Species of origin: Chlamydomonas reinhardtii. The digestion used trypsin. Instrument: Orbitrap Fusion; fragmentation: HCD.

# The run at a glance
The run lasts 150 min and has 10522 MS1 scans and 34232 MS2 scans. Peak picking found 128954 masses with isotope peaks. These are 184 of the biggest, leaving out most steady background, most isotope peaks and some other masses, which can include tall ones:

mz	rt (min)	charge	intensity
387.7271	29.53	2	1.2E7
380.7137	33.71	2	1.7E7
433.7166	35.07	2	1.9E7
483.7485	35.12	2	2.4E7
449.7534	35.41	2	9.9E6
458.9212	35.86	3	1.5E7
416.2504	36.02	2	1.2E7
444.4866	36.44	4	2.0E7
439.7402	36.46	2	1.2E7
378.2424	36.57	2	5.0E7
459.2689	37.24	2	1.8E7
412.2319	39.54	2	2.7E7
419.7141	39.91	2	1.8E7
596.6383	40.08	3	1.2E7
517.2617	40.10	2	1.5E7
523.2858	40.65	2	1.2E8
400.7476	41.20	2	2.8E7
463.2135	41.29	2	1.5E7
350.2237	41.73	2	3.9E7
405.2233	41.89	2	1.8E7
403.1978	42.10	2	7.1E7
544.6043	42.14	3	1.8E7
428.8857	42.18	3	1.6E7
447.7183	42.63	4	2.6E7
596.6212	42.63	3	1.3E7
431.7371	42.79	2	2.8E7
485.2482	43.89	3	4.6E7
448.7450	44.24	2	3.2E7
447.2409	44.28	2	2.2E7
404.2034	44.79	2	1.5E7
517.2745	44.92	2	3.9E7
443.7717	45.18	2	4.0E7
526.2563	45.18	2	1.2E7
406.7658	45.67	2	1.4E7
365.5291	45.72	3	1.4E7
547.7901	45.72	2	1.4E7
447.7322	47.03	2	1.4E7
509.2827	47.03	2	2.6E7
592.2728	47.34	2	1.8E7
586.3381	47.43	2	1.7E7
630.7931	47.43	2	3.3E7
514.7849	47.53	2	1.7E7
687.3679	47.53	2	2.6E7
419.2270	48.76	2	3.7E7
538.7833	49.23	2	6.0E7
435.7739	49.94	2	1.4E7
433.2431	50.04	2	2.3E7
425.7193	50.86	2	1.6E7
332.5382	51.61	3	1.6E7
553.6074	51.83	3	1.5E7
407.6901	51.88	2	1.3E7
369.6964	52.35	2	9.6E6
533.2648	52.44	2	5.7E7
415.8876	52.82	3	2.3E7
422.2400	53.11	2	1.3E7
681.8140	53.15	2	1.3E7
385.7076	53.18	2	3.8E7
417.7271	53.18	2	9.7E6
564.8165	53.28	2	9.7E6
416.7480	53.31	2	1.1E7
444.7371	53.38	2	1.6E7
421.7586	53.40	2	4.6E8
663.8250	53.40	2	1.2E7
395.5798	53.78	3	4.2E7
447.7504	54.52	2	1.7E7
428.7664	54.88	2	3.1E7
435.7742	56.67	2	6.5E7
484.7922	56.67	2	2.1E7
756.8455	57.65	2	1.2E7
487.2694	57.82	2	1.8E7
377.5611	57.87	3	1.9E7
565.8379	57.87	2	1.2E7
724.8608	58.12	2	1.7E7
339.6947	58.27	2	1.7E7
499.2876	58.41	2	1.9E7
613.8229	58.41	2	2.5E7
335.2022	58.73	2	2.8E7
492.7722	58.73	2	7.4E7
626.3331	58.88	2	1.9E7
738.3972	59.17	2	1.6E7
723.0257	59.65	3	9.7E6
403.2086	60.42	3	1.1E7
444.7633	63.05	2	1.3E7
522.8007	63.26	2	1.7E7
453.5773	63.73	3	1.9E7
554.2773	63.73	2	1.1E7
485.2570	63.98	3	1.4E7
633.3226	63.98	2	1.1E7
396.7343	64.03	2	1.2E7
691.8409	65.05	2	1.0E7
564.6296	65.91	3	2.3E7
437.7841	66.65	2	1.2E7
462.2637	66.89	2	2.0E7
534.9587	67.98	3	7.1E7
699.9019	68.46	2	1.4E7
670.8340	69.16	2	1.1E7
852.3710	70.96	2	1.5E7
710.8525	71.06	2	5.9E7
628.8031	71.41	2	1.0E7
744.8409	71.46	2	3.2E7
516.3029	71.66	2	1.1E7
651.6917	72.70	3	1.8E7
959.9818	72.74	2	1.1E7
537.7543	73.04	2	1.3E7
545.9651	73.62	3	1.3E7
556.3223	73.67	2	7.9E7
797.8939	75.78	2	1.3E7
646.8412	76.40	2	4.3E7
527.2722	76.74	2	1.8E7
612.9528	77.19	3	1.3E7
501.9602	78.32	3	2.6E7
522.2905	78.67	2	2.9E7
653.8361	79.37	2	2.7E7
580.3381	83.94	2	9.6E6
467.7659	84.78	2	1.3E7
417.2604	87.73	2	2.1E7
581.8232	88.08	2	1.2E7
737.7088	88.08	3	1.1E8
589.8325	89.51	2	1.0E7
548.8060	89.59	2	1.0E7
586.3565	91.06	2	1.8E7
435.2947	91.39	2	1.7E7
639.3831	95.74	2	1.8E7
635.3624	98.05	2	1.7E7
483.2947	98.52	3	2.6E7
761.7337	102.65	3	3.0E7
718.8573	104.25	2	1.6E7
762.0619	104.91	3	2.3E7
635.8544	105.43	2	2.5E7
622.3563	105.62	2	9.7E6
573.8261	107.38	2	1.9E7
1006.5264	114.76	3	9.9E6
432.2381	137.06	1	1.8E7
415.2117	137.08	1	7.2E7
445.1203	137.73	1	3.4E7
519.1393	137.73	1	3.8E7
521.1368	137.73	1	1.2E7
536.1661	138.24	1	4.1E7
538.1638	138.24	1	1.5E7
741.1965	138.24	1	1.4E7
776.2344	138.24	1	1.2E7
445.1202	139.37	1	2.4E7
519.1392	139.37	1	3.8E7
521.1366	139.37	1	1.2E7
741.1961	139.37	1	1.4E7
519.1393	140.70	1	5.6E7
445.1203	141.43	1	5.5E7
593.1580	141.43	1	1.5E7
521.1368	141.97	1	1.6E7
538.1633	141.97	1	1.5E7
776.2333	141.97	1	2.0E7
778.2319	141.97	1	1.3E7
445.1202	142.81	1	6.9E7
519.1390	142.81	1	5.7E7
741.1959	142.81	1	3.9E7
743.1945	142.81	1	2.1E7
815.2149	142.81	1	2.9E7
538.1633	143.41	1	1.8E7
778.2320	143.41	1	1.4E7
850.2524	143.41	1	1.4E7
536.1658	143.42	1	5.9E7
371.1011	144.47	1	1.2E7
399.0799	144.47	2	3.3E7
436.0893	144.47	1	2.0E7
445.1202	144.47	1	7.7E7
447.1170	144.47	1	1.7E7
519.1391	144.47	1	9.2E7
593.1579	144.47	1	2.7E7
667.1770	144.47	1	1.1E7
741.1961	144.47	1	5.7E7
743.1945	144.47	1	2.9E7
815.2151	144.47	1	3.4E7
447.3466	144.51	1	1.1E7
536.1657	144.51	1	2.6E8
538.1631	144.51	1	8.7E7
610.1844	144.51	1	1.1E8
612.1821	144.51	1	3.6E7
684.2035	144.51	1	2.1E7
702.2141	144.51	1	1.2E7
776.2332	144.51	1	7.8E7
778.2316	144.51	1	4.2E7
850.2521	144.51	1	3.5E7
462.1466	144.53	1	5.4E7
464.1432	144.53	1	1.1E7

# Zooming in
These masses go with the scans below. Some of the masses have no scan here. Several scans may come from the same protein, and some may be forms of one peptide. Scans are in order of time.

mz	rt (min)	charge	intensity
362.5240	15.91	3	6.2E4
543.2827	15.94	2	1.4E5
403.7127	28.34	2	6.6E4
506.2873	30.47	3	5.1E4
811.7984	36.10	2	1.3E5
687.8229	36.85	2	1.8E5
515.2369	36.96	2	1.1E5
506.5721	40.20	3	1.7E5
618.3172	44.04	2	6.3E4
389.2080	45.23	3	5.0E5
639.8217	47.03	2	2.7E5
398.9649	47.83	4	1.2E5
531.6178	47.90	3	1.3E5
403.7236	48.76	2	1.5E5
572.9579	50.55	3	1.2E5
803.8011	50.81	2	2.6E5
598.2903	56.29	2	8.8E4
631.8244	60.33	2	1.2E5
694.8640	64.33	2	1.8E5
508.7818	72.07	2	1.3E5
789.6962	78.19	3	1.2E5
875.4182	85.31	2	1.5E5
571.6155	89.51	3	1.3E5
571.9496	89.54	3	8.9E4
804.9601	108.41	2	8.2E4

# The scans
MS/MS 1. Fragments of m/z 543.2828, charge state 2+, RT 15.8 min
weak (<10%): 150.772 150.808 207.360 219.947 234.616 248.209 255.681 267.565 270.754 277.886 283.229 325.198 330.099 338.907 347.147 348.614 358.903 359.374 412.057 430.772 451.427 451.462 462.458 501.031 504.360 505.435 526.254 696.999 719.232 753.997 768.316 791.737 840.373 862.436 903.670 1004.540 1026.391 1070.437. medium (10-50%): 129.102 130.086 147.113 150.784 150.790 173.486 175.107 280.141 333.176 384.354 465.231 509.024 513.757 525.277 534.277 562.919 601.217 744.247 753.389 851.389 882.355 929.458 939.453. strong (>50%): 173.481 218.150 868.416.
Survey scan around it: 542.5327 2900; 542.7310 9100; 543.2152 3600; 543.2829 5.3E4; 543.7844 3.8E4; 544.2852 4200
Proposed peptides:
1. RPAAEVEDAK (confidence 0.99)
Source protein: Fe-assimilating protein 1 (h43, Q9LD42)
Identified fragments: y1-H2O 129.102 | y1-NH3 130.086 | y1 147.113 | y2 218.150 | b3 325.198 | y3 333.176 | y9++ 465.231 | b5 525.277 | prec-H2O++ 534.277 | b7 753.389 | b8-NH3 851.389 | b8 868.416 | y9 929.458 | b9 939.453

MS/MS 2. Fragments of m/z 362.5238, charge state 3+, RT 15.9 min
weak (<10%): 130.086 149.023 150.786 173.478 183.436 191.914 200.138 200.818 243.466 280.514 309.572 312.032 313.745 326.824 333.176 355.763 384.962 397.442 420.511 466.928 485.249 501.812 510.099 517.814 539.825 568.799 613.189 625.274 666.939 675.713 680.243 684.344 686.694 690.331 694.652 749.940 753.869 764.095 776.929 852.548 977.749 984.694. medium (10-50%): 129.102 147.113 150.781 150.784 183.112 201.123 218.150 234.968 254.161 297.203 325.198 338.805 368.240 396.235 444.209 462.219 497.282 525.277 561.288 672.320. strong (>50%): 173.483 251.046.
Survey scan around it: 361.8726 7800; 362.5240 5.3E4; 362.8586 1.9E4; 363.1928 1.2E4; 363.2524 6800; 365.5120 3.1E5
Same neutral mass as scan 1, in a different charge state and at about the same time. Recurring here: that scan's b3, b5, y1, y2 and y3.
Proposed peptides:
1. RPAAEVEDAK (confidence 0.99)
Source protein: Fe-assimilating protein 1 (h43, Q9LD42)
Identified fragments: y1-H2O 129.102 | y1-NH3 130.086 | y1 147.113 | y2-H2O 200.138 | y2-NH3 201.123 | y2 218.150 | b2 254.161 | a3 297.203 | b3 325.198 | y3 333.176 | a4 368.240 | b4 396.235 | y4-H2O 444.209 | y4 462.219 | a5 497.282 | b5 525.277 | y5 561.288 | y6-H2O 672.320 | y6 690.331

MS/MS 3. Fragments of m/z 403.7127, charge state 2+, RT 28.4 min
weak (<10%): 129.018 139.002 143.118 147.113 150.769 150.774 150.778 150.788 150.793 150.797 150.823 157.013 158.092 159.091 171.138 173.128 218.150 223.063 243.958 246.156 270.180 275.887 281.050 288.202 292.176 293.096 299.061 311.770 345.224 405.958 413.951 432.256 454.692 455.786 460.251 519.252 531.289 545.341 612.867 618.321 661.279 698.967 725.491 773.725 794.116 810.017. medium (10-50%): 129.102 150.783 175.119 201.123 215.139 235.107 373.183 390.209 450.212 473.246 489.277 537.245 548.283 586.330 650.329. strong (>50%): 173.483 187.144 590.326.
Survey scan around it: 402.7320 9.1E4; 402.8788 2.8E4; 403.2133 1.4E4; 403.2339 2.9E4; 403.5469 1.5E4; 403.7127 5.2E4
Proposed peptides:
1. GVLSAM(+15.99)GR (confidence 0.95)
Source protein: Fe-assimilating protein 1 (h43, Q9LD42)
Identified fragments: a2 129.102 | y1-NH3 158.092 | y1 175.119 | b3 270.180 | y4 450.212 | y5-CH4SO 473.246 | y5 537.245 | y6-CH4SO 586.330 | y6 650.329

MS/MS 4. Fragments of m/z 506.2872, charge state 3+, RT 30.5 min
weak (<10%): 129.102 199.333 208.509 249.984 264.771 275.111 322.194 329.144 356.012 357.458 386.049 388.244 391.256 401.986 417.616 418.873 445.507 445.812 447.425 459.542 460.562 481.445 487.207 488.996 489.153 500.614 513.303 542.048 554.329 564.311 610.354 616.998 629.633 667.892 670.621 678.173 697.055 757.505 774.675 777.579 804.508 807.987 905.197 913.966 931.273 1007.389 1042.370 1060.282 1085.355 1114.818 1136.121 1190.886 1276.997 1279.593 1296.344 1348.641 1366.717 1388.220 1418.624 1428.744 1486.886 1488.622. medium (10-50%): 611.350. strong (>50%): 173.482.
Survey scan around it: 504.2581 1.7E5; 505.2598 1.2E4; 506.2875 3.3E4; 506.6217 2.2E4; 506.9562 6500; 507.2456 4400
Proposed peptides:
1. (-17.03)-QAINSGKPKPPPATK (confidence 0.90)
Source protein: Uncharacterized protein (CHLRE_01g028850v5, A8HQC6)
Identified fragments: y1-H2O 129.102 | prec-NH3+++ 500.614 | y5 513.303 | y11++ 554.329 | y6 610.354 | y12++ 611.350 | y13++ 667.892

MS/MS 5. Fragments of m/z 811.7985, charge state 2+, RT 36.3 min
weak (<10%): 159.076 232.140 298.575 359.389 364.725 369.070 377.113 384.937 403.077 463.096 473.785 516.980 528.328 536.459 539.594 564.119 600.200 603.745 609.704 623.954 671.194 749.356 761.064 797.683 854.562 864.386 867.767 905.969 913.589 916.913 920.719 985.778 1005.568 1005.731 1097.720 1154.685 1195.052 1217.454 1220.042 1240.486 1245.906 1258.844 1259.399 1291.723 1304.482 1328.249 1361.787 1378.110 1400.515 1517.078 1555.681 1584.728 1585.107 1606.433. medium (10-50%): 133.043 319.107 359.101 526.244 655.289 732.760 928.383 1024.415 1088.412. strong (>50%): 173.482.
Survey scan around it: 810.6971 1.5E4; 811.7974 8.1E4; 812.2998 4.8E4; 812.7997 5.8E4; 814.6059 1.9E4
Proposed peptides:
1. SAC(+57.02)SEC(+57.02)DGTEFM(+15.99)GR (confidence 0.99)
Source protein: RRM domain-containing protein (CHLRE_09g392350v5, A0A2K3DDE6)
Identified fragments: immonium C(cam) 133.043 | b2 159.076 | y2 232.140 | b3 319.107 | y4 526.244 | y5 655.289 | y12++ 732.760 | y7-CH4SO 749.356 | y8-CH4SO 864.386 | y8 928.383 | y9-CH4SO 1024.415 | y9 1088.412 | y10 1217.454 | y11-CH4SO 1240.486 | y11 1304.482 | y12-CH4SO 1400.515

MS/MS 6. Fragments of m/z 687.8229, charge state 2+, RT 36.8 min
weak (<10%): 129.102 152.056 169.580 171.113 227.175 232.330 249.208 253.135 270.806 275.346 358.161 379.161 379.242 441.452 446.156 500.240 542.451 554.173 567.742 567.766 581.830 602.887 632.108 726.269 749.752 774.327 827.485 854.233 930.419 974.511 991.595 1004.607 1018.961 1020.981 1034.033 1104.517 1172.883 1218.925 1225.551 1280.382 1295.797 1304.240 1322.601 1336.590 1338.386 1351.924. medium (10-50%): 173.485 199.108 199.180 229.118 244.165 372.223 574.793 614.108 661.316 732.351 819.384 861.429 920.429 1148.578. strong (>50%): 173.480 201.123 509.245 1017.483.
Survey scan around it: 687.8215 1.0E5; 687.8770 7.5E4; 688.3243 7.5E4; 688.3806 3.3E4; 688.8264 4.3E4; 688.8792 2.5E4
Proposed peptides:
1. EVEEDVLDAAER (confidence 0.50)
Source protein: histone deacetylase (CHLRE_11g469600v5, A0A2K3D892), if the peptide is right
Identified fragments: a2 201.123 | b2 229.118 | b3 358.161 | y9-H2O++ 500.240 | y9++ 509.245 | y9 1017.483

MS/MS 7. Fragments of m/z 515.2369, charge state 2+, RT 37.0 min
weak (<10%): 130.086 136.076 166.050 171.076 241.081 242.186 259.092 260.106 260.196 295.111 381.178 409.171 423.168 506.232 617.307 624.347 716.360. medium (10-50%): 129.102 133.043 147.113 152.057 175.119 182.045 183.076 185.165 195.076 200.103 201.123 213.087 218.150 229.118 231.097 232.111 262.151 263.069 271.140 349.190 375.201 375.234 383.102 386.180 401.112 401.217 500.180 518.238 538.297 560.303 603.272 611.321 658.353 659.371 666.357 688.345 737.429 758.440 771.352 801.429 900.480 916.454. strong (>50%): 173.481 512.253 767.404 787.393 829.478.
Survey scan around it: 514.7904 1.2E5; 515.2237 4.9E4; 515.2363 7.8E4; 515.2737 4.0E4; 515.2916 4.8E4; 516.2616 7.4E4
Proposed peptides:
1. DM(+15.99)TQYLSR (confidence 0.90)
Source protein: Actin-related protein (ACT2, O24426)
Identified fragments: immonium Y 136.076 | y1 175.119 | y2 262.151 | b2 263.069 | y6-H2O++ 375.201 | y3 375.234 | prec-H2O++ 506.232 | y4 538.297 | y5 666.357 | y6 767.404
Probable co-eluting peptide: AQAVVNGEIK [z=2] - y1 147.113 | b2 200.103 | y2 260.196 | b3 271.140 | y5 560.303 | y6 659.371 | y7 758.440 | y8 829.478

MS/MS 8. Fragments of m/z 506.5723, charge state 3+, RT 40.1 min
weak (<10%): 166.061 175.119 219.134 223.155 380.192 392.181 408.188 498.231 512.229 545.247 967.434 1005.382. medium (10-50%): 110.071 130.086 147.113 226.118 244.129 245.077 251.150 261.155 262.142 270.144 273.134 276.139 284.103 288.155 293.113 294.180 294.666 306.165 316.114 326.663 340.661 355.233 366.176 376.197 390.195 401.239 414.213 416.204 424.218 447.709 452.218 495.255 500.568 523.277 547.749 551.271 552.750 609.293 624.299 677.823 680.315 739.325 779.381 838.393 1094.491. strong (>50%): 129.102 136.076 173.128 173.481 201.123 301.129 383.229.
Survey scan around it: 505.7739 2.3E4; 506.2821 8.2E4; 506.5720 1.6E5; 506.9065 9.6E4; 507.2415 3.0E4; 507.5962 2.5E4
Proposed peptides:
1. YHLHEVDEAYNK (confidence 0.99)
Source protein: Fe-assimilating protein 1 (h43, Q9LD42)
Identified fragments: immonium H 110.071 | y1-H2O 129.102 | y1-NH3 130.086 | immonium Y 136.076 | y1 147.113 | int. HL-CO 223.155 | y2-NH3 244.129 | int. DE 245.077 | int. HL 251.150 | y2 261.155 | a2 273.134 | b4++ 276.139 | b2 301.129 | int. DEA 316.114 | b5++ 340.661 | int. HEV 366.176 | int. LHE 380.192 | b6++ 390.195 | b3 414.213 | y3 424.218 | b7++ 447.709 | y11+++ 452.218 | y4 495.255 | prec-H2O+++ 500.568 | b8++ 512.229 | a4 523.277 | b9++ 547.749 | b4 551.271 | y9++ 552.750 | y10++ 609.293 | y5 624.299 | y11++ 677.823 | b5 680.315 | y6 739.325 | b6 779.381 | y7 838.393 | y8 967.434 | b9 1094.491

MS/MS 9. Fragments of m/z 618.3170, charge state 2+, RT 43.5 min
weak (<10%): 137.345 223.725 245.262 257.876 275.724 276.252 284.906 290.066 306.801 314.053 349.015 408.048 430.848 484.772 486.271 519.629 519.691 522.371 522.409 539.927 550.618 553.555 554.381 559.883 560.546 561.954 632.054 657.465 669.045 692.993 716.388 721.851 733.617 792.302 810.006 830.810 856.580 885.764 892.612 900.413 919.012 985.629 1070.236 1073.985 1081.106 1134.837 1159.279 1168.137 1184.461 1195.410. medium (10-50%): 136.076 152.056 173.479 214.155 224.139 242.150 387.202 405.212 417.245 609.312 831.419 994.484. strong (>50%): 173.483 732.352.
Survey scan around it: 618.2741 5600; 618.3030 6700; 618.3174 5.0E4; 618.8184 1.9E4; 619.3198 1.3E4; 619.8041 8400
Proposed peptides:
1. QLYVGEEAQAK (confidence 0.90)
Source protein: Actin-related protein (ACT2, O24426)
Identified fragments: immonium Y 136.076 | a2 214.155 | b2-H2O 224.139 | b2 242.150 | b3-H2O 387.202 | b3 405.212 | y4 417.245 | b4-H2O 486.271 | prec-H2O++ 609.312 | y7 732.352 | y8 831.419 | y9 994.484

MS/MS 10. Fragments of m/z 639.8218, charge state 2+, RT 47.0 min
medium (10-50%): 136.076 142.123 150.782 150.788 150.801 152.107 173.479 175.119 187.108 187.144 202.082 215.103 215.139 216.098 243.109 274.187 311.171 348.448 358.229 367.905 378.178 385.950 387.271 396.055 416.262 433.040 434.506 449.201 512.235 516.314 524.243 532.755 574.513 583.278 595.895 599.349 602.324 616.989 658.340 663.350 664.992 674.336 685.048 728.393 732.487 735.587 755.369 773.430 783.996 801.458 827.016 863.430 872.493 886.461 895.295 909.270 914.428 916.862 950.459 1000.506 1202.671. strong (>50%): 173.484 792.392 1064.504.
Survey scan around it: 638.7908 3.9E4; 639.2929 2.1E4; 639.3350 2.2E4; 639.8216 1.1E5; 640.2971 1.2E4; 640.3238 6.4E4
Proposed peptides:
1. LTNSAEM(+15.99)EIVR (confidence 0.99)
Source protein: Actin-related protein (ACT2, O24426)
Identified fragments: y1 175.119 | a2 187.144 | b2 215.139 | y2 274.187 | b3-H2O 311.171 | y3 387.271 | y4 516.314 | y9-NH3++ 524.243 | y9++ 532.755 | y10++ 583.278 | y5-CH4SO 599.349 | y5 663.350 | y6-CH4SO 728.393 | y6 792.392 | y7 863.430 | y8-CH4SO 886.461 | y8 950.459 | y9-CH4SO 1000.506 | y9 1064.504
Probable co-eluting peptide: AGNYAANTVIQR [z=2] - b3 243.109 | y3 416.262 | y7 801.458 | y8 872.493

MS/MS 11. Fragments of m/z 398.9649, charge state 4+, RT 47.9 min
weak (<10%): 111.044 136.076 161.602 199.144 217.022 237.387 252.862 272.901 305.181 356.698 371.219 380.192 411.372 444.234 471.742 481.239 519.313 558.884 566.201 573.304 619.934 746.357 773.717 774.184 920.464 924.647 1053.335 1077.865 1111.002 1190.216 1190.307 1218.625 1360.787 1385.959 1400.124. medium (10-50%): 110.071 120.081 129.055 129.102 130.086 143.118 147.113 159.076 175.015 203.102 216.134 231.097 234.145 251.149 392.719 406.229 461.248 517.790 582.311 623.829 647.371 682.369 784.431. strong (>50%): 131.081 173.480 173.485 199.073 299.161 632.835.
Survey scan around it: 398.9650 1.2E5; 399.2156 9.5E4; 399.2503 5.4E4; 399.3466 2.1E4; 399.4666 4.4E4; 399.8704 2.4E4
Proposed peptides:
1. ASAVTELHHQLTASK (confidence 0.99)
Source protein: Fe-assimilating protein 1 (h43, Q9LD42)
Identified fragments: immonium H 110.071 | y1-H2O 129.102 | y1-NH3 130.086 | a2 131.081 | y1 147.113 | b2 159.076 | y2-H2O 216.134 | y2 234.145 | y3 305.181 | int. ELH 380.192 | y7++ 392.719 | y4 406.229 | y8++ 461.248 | int. TELH 481.239 | y9++ 517.790 | y5 519.313 | y10-H2O++ 573.304 | y10++ 582.311 | y11-H2O++ 623.829 | y11++ 632.835 | y6 647.371 | y12++ 682.369 | y7 784.431

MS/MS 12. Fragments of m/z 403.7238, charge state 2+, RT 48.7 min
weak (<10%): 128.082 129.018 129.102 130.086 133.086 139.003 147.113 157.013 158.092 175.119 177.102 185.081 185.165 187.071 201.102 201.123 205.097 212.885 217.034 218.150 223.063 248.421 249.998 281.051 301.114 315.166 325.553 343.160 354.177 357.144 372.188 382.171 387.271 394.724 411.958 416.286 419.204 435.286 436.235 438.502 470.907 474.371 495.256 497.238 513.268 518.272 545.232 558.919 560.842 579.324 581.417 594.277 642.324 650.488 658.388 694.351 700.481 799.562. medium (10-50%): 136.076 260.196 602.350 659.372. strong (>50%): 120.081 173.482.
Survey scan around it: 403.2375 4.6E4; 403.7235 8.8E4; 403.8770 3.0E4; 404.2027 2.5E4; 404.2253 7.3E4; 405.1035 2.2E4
Proposed peptides:
1. FGGEGVLK (confidence 0.98)
Source protein: RRM domain-containing protein (CHLRE_12g494550v5, A0A2K3D1S7)
Identified fragments: immonium F 120.081 | y1-H2O 129.102 | y1-NH3 130.086 | y1 147.113 | a2 177.102 | b2 205.097 | y2 260.196 | int. GGEG 301.114 | int. GEGV 343.160 | y4 416.286 | y6 602.350 | b7-H2O 642.324 | y7 659.372

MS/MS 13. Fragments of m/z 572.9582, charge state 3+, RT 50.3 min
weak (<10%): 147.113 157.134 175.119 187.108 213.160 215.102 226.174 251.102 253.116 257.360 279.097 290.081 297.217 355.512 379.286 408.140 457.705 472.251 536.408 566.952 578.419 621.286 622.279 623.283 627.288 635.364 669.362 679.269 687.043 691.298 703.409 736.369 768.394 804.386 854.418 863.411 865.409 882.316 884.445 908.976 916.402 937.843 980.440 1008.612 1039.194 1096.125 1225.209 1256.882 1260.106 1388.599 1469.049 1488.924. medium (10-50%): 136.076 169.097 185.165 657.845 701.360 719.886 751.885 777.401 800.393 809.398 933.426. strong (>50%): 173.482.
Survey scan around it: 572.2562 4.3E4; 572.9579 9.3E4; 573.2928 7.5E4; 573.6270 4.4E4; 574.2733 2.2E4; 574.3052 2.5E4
Proposed peptides:
1. VDTSERPVM(+15.99)LTEAPR (confidence 0.99)
Source protein: Actin-related protein (ACT2, O24426)
Identified fragments: y1 175.119 | a2 187.108 | b2 215.102 | y4 472.251 | prec-H2O+++ 566.952 | y11++ 657.845 | y6-NH3 669.362 | y12++ 701.360 | y13-CH4SO++ 719.886 | y13++ 751.885 | y14-CH4SO++ 777.401 | y14-H2O++ 800.393 | y14++ 809.398 | b8 884.445

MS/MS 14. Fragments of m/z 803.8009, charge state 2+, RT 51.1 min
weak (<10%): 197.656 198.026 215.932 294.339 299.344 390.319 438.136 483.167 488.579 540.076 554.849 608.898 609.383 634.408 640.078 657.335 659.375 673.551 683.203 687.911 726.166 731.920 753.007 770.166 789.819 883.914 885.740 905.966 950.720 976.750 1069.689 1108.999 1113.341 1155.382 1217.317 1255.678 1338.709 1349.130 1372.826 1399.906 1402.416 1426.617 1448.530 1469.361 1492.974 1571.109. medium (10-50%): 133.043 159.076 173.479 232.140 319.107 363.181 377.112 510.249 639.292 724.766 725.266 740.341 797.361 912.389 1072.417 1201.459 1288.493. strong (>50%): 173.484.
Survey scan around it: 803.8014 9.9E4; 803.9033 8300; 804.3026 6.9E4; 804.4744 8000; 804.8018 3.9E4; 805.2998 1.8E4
Against scan 5, this peptide measures about 16.00 Da lighter. Shared peaks include that scan's b2, b3 and y2. Shifted by that mass: scan 5's y4 to 510.249, y5 to 639.292, y8 to 912.389, y9 to 1072.417, y10 to 1201.459.
Proposed peptides:
1. SAC(+57.02)SEC(+57.02)DGTEFMGR (confidence 0.99)
Source protein: RRM domain-containing protein (CHLRE_09g392350v5, A0A2K3DDE6)
Identified fragments: immonium C(cam) 133.043 | b2 159.076 | y2 232.140 | b3 319.107 | y3 363.181 | int. C(+57.02)SE 377.112 | y4 510.249 | y5 639.292 | y12++ 724.766 | y12++ isotope 725.266 | y6 740.341 | y7 797.361 | y8 912.389 | y9 1072.417 | y10 1201.459 | y11 1288.493 | y12 1448.530

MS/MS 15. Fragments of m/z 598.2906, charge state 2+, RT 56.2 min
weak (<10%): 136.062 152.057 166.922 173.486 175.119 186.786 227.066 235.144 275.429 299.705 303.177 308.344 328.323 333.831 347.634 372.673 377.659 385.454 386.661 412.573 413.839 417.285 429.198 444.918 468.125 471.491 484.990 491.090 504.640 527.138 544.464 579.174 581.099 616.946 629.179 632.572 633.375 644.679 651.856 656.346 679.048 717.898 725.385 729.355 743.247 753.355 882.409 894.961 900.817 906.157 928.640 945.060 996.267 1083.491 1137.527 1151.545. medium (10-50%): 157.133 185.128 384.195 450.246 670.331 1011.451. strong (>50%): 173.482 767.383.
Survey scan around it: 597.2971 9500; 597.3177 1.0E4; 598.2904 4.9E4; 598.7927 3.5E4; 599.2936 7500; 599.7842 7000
Proposed peptides:
1. LAEDPGYFQR (confidence 0.99)
Source protein: Carbonic anhydrase (CHLRE_13g607350v5, A0A2K3D1I6)
Identified fragments: a2 157.133 | y1 175.119 | b2 185.128 | y2 303.177 | y6++ 384.195 | b4 429.198 | y3 450.246 | y5 670.331 | y6 767.383 | y7 882.409 | y8 1011.451

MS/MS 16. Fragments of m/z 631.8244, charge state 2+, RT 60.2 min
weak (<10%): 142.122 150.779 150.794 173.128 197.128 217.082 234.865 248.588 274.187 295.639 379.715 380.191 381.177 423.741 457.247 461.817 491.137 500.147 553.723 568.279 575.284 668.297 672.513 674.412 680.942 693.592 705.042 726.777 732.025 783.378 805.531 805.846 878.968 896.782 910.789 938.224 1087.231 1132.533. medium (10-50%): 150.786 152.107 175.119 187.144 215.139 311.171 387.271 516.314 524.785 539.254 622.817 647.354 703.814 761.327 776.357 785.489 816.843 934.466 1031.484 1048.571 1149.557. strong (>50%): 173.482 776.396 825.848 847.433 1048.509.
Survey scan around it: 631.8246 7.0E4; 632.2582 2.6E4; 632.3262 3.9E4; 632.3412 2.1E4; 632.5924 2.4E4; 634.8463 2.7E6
Against scan 10, this peptide measures about 15.99 Da lighter. The peaks in common include that scan's b2, y1, y2, y3 and y4. Moved by the same mass: scan 10's y5 to 647.354, y6 to 776.396, y7 to 847.433, y8 to 934.466, y9 to 1048.509.
Proposed peptides:
1. LTNSAEMEIVR (confidence 0.99)
Source protein: Actin-related protein (ACT2, O24426)
Identified fragments: y1 175.119 | a2 187.144 | b2-H2O 197.128 | b2 215.139 | y2 274.187 | b3-H2O 311.171 | y6-NH3++ 380.191 | y3 387.271 | y4 516.314 | y10++ 575.284 | prec-H2O++ 622.817 | y5 647.354 | y6 776.396 | y7 847.433 | y8 934.466 | y9-NH3 1031.484 | y9 1048.509 | y10-NH3 1132.533 | y10 1149.557

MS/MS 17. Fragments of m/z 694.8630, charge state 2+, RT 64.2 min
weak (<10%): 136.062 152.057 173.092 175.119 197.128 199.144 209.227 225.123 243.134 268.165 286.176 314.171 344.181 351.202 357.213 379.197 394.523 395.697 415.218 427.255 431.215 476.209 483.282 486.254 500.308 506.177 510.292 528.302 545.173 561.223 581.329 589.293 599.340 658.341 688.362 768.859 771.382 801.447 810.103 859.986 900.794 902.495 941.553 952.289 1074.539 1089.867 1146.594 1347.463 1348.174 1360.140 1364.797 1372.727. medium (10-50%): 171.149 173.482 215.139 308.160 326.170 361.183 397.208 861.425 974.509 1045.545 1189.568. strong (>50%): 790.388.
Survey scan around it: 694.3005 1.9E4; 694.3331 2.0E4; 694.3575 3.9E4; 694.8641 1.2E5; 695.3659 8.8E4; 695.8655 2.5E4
Proposed peptides:
1. ELTALAPSAC(+57.02)TVR (confidence 0.99)
Source protein: Actin-related protein (ACT2, O24426)
Identified fragments: int. TA 173.092 | y1 175.119 | a2 215.139 | b2-H2O 225.123 | b2 243.134 | int. LTA-H2O 268.165 | int. LTA 286.176 | b3-H2O 326.170 | b3 344.181 | int. TALA 357.213 | y7++ 395.697 | b4-H2O 397.208 | b4 415.218 | y8++ 431.215 | a5 500.308 | b5-H2O 510.292 | b5 528.302 | b6-H2O 581.329 | b6 599.340 | y7 790.388 | y8 861.425 | y9 974.509 | y10 1045.545 | y11 1146.594

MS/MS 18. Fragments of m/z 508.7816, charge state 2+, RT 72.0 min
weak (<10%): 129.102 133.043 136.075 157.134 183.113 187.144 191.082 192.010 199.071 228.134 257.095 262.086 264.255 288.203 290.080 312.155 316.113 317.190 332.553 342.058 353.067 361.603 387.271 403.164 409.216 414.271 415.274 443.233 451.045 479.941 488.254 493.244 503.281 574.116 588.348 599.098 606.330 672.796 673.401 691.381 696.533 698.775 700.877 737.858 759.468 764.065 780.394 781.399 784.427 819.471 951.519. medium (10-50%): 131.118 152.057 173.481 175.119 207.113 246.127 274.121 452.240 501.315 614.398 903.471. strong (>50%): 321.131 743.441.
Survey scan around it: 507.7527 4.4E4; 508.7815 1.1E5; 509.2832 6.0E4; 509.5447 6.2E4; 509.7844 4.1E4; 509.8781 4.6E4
Proposed peptides:
1. LC(+57.02)ELNVLR (confidence 0.99)
Source protein: Carbonic anhydrase (CHLRE_13g607350v5, A0A2K3D1I6)
Identified fragments: immonium C(cam) 133.043 | y1 175.119 | int. LN 228.134 | a2 246.127 | int. C(+57.02)E-CO 262.086 | b2 274.121 | y2 288.203 | int. C(+57.02)E 290.080 | y3 387.271 | b3 403.164 | y7-H2O++ 443.233 | y7++ 452.240 | y4 501.315 | y5 614.398 | y6 743.441 | y7 903.471

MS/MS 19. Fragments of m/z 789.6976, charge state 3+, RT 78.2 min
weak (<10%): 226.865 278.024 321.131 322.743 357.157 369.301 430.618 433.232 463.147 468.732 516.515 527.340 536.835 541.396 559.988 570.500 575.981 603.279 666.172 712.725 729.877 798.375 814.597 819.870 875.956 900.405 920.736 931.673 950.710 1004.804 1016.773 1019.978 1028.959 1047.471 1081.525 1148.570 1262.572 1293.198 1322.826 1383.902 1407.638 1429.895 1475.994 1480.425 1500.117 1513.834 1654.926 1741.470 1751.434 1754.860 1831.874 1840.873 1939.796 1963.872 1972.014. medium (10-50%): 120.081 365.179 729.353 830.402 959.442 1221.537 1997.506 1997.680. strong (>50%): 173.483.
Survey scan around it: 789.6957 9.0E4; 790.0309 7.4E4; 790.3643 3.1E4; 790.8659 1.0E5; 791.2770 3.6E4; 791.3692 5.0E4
Proposed peptides:
1. SDNKPTGEAFVDFETPEEAQR (confidence 0.90)
Source protein: RRM domain-containing protein (CHLRE_12g494550v5, A0A2K3D1S7)
Identified fragments: immonium F 120.081 | y6++ 365.179 | int. PTGEAF 603.279 | y6 729.353 | b15++ 819.870 | y7 830.402 | b9 900.405 | y8 959.442 | b10 1047.471 | y10 1221.537

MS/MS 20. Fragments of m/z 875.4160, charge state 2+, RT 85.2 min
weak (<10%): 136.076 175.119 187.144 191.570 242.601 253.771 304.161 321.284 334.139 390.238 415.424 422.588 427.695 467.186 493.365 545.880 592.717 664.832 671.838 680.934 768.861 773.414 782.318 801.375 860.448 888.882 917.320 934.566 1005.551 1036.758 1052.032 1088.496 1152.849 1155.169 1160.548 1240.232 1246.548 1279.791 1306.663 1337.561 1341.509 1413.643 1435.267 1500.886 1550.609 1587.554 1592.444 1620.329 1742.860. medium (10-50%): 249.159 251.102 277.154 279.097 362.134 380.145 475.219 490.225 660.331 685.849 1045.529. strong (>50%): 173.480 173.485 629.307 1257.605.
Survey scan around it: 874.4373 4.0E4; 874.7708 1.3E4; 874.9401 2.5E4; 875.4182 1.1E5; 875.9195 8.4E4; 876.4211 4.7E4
Proposed peptides:
1. DYTLPDGQSIAVGEER (confidence 0.99)
Source protein: Actin-related protein (ACT2, O24426)
Identified fragments: immonium Y 136.076 | y1 175.119 | a2 251.102 | b2 279.097 | y2 304.161 | b3-H2O 362.134 | b3 380.145 | b4-H2O 475.219 | y4 490.225 | y12++ 629.307 | y6 660.331 | y13++ 685.849 | y7 773.414 | y8 860.448 | y10 1045.529 | y11 1160.548 | y12 1257.605

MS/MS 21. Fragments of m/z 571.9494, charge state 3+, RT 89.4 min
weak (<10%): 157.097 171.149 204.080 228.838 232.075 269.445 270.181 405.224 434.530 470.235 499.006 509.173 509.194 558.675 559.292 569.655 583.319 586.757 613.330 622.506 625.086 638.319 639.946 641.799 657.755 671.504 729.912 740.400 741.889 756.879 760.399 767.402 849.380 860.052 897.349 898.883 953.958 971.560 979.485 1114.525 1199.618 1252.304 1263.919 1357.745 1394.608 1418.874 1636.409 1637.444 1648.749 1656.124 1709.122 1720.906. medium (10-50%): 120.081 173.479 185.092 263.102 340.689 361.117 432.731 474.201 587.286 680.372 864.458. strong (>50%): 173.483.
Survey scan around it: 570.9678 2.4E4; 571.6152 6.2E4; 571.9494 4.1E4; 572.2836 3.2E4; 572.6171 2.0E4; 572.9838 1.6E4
Proposed peptides:
1. C(+57.02)AELLFDPSPLGHEK as its M+1 isotope (confidence 0.99)
Source protein: Actin-related protein (ACT2, O24426)
Identified fragments: immonium F 120.081 | a2 204.080 | b2 232.075 | y6++ 340.689 | b3 361.117 | int. PLGH 405.224 | y8++ 432.731 | y4 470.235 | b4 474.201 | a5 559.292 | y5 583.319 | b5 587.286 | y6 680.372 | y7 767.402 | b7 849.380 | y8 864.458 | y9 979.485

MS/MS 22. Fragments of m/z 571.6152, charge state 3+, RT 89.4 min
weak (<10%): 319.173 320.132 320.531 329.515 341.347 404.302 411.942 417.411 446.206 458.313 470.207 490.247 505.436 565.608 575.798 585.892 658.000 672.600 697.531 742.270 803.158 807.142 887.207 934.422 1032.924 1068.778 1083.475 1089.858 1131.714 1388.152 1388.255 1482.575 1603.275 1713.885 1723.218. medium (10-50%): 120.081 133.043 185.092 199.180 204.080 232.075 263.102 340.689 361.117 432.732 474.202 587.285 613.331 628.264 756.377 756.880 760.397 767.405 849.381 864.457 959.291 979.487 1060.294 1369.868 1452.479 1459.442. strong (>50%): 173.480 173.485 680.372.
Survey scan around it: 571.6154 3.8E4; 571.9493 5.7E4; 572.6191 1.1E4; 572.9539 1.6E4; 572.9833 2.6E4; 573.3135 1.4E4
Proposed peptides:
1. C(+57.02)AELLFDPSPLGHEK (confidence 0.99)
Source protein: Actin-related protein (ACT2, O24426)
Identified fragments: immonium F 120.081 | a1 133.043 | a2 204.080 | b2 232.075 | y6++ 340.689 | b3 361.117 | y8++ 432.732 | a4 446.206 | b4 474.202 | y9++ 490.247 | prec-H2O+++ 565.608 | b5 587.285 | y6 680.372 | y7 767.405 | b7 849.381 | y8 864.457 | y9 979.487

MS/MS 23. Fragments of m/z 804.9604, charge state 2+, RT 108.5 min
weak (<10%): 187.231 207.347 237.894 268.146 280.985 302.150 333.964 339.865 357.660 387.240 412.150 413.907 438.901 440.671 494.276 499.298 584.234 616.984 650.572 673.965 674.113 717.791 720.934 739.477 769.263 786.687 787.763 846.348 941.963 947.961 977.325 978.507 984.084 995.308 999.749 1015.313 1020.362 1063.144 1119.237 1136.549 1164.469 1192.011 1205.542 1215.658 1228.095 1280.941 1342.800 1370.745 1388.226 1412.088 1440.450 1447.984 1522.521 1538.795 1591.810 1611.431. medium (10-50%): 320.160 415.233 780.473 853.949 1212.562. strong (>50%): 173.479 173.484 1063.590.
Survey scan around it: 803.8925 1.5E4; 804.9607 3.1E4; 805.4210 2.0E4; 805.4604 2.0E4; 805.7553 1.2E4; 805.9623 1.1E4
Proposed peptides:
1. AFTLIPADAPLPAVGR (confidence 0.90)
Source protein: Uncharacterized protein (CHLRE_14g613600v5, A0A2K3CXG4)
Identified fragments: b3-H2O 302.150 | b3 320.160 | b4-H2O 415.233 | y5 499.298 | y8 780.473 | y11 1063.590

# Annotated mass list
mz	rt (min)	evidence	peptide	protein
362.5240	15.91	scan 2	RPAAEVEDAK	h43
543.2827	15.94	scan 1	RPAAEVEDAK	h43
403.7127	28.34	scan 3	GVLSAM(+15.99)GR	h43
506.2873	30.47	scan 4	(-17.03)-QAINSGKPKPPPATK	Uncharacterized protein (A8HQC6)
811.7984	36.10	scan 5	SAC(+57.02)SEC(+57.02)DGTEFM(+15.99)GR	RRM domain-containing protein (A0A2K3DDE6)
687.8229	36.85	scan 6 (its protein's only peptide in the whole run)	EVEEDVLDAAER (only a guess)	histone deacetylase (A0A2K3D892), if the peptide is right (rests on one peptide)
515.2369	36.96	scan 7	DM(+15.99)TQYLSR	ACT2
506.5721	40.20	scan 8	YHLHEVDEAYNK	h43
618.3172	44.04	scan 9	QLYVGEEAQAK	ACT2
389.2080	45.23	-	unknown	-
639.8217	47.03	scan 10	LTNSAEM(+15.99)EIVR	ACT2
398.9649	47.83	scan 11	ASAVTELHHQLTASK	h43
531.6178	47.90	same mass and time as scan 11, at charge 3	ASAVTELHHQLTASK	h43
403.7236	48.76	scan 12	FGGEGVLK	RRM domain-containing protein (A0A2K3D1S7)
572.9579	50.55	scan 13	VDTSERPVM(+15.99)LTEAPR	ACT2
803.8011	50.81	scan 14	SAC(+57.02)SEC(+57.02)DGTEFMGR	RRM domain-containing protein (A0A2K3DDE6)
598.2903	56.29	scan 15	LAEDPGYFQR	Carbonic anhydrase (A0A2K3D1I6)
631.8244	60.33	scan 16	LTNSAEMEIVR	ACT2
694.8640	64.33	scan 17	ELTALAPSAC(+57.02)TVR	ACT2
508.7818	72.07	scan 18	LC(+57.02)ELNVLR	Carbonic anhydrase (A0A2K3D1I6)
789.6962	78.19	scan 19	SDNKPTGEAFVDFETPEEAQR	RRM domain-containing protein (A0A2K3D1S7)
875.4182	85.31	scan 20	DYTLPDGQSIAVGEER	ACT2
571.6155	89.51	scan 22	C(+57.02)AELLFDPSPLGHEK	ACT2
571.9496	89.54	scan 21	C(+57.02)AELLFDPSPLGHEK as its M+1 isotope	ACT2
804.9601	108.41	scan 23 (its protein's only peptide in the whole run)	AFTLIPADAPLPAVGR	Uncharacterized protein (A0A2K3CXG4) (rests on one peptide)

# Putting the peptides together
- Scans 1, 2, 3, 8 and 11: 4 peptides of Fe-assimilating protein 1 (h43, Q9LD42). These scans cover residues 136-147, 271-280, 301-315 and 327-334 of its 362 residues.
- Scans 7, 9, 10, 13, 16, 17, 20, 21 and 22: 7 peptides of Actin-related protein (ACT2, O24426). These scans cover residues 55-65, 100-114, 188-195, 204-214, 243-258, 261-275 and 321-333 of its 380 residues.
- Scans 12 and 19: 2 peptides of RRM domain-containing protein (CHLRE_12g494550v5, A0A2K3D1S7). These scans cover residues 177-197 and 234-241 of its 645 residues.
- Scans 15 and 18: 2 peptides of Carbonic anhydrase (CHLRE_13g607350v5, A0A2K3D1I6). These scans cover residues 78-87 and 208-215 of its 399 residues.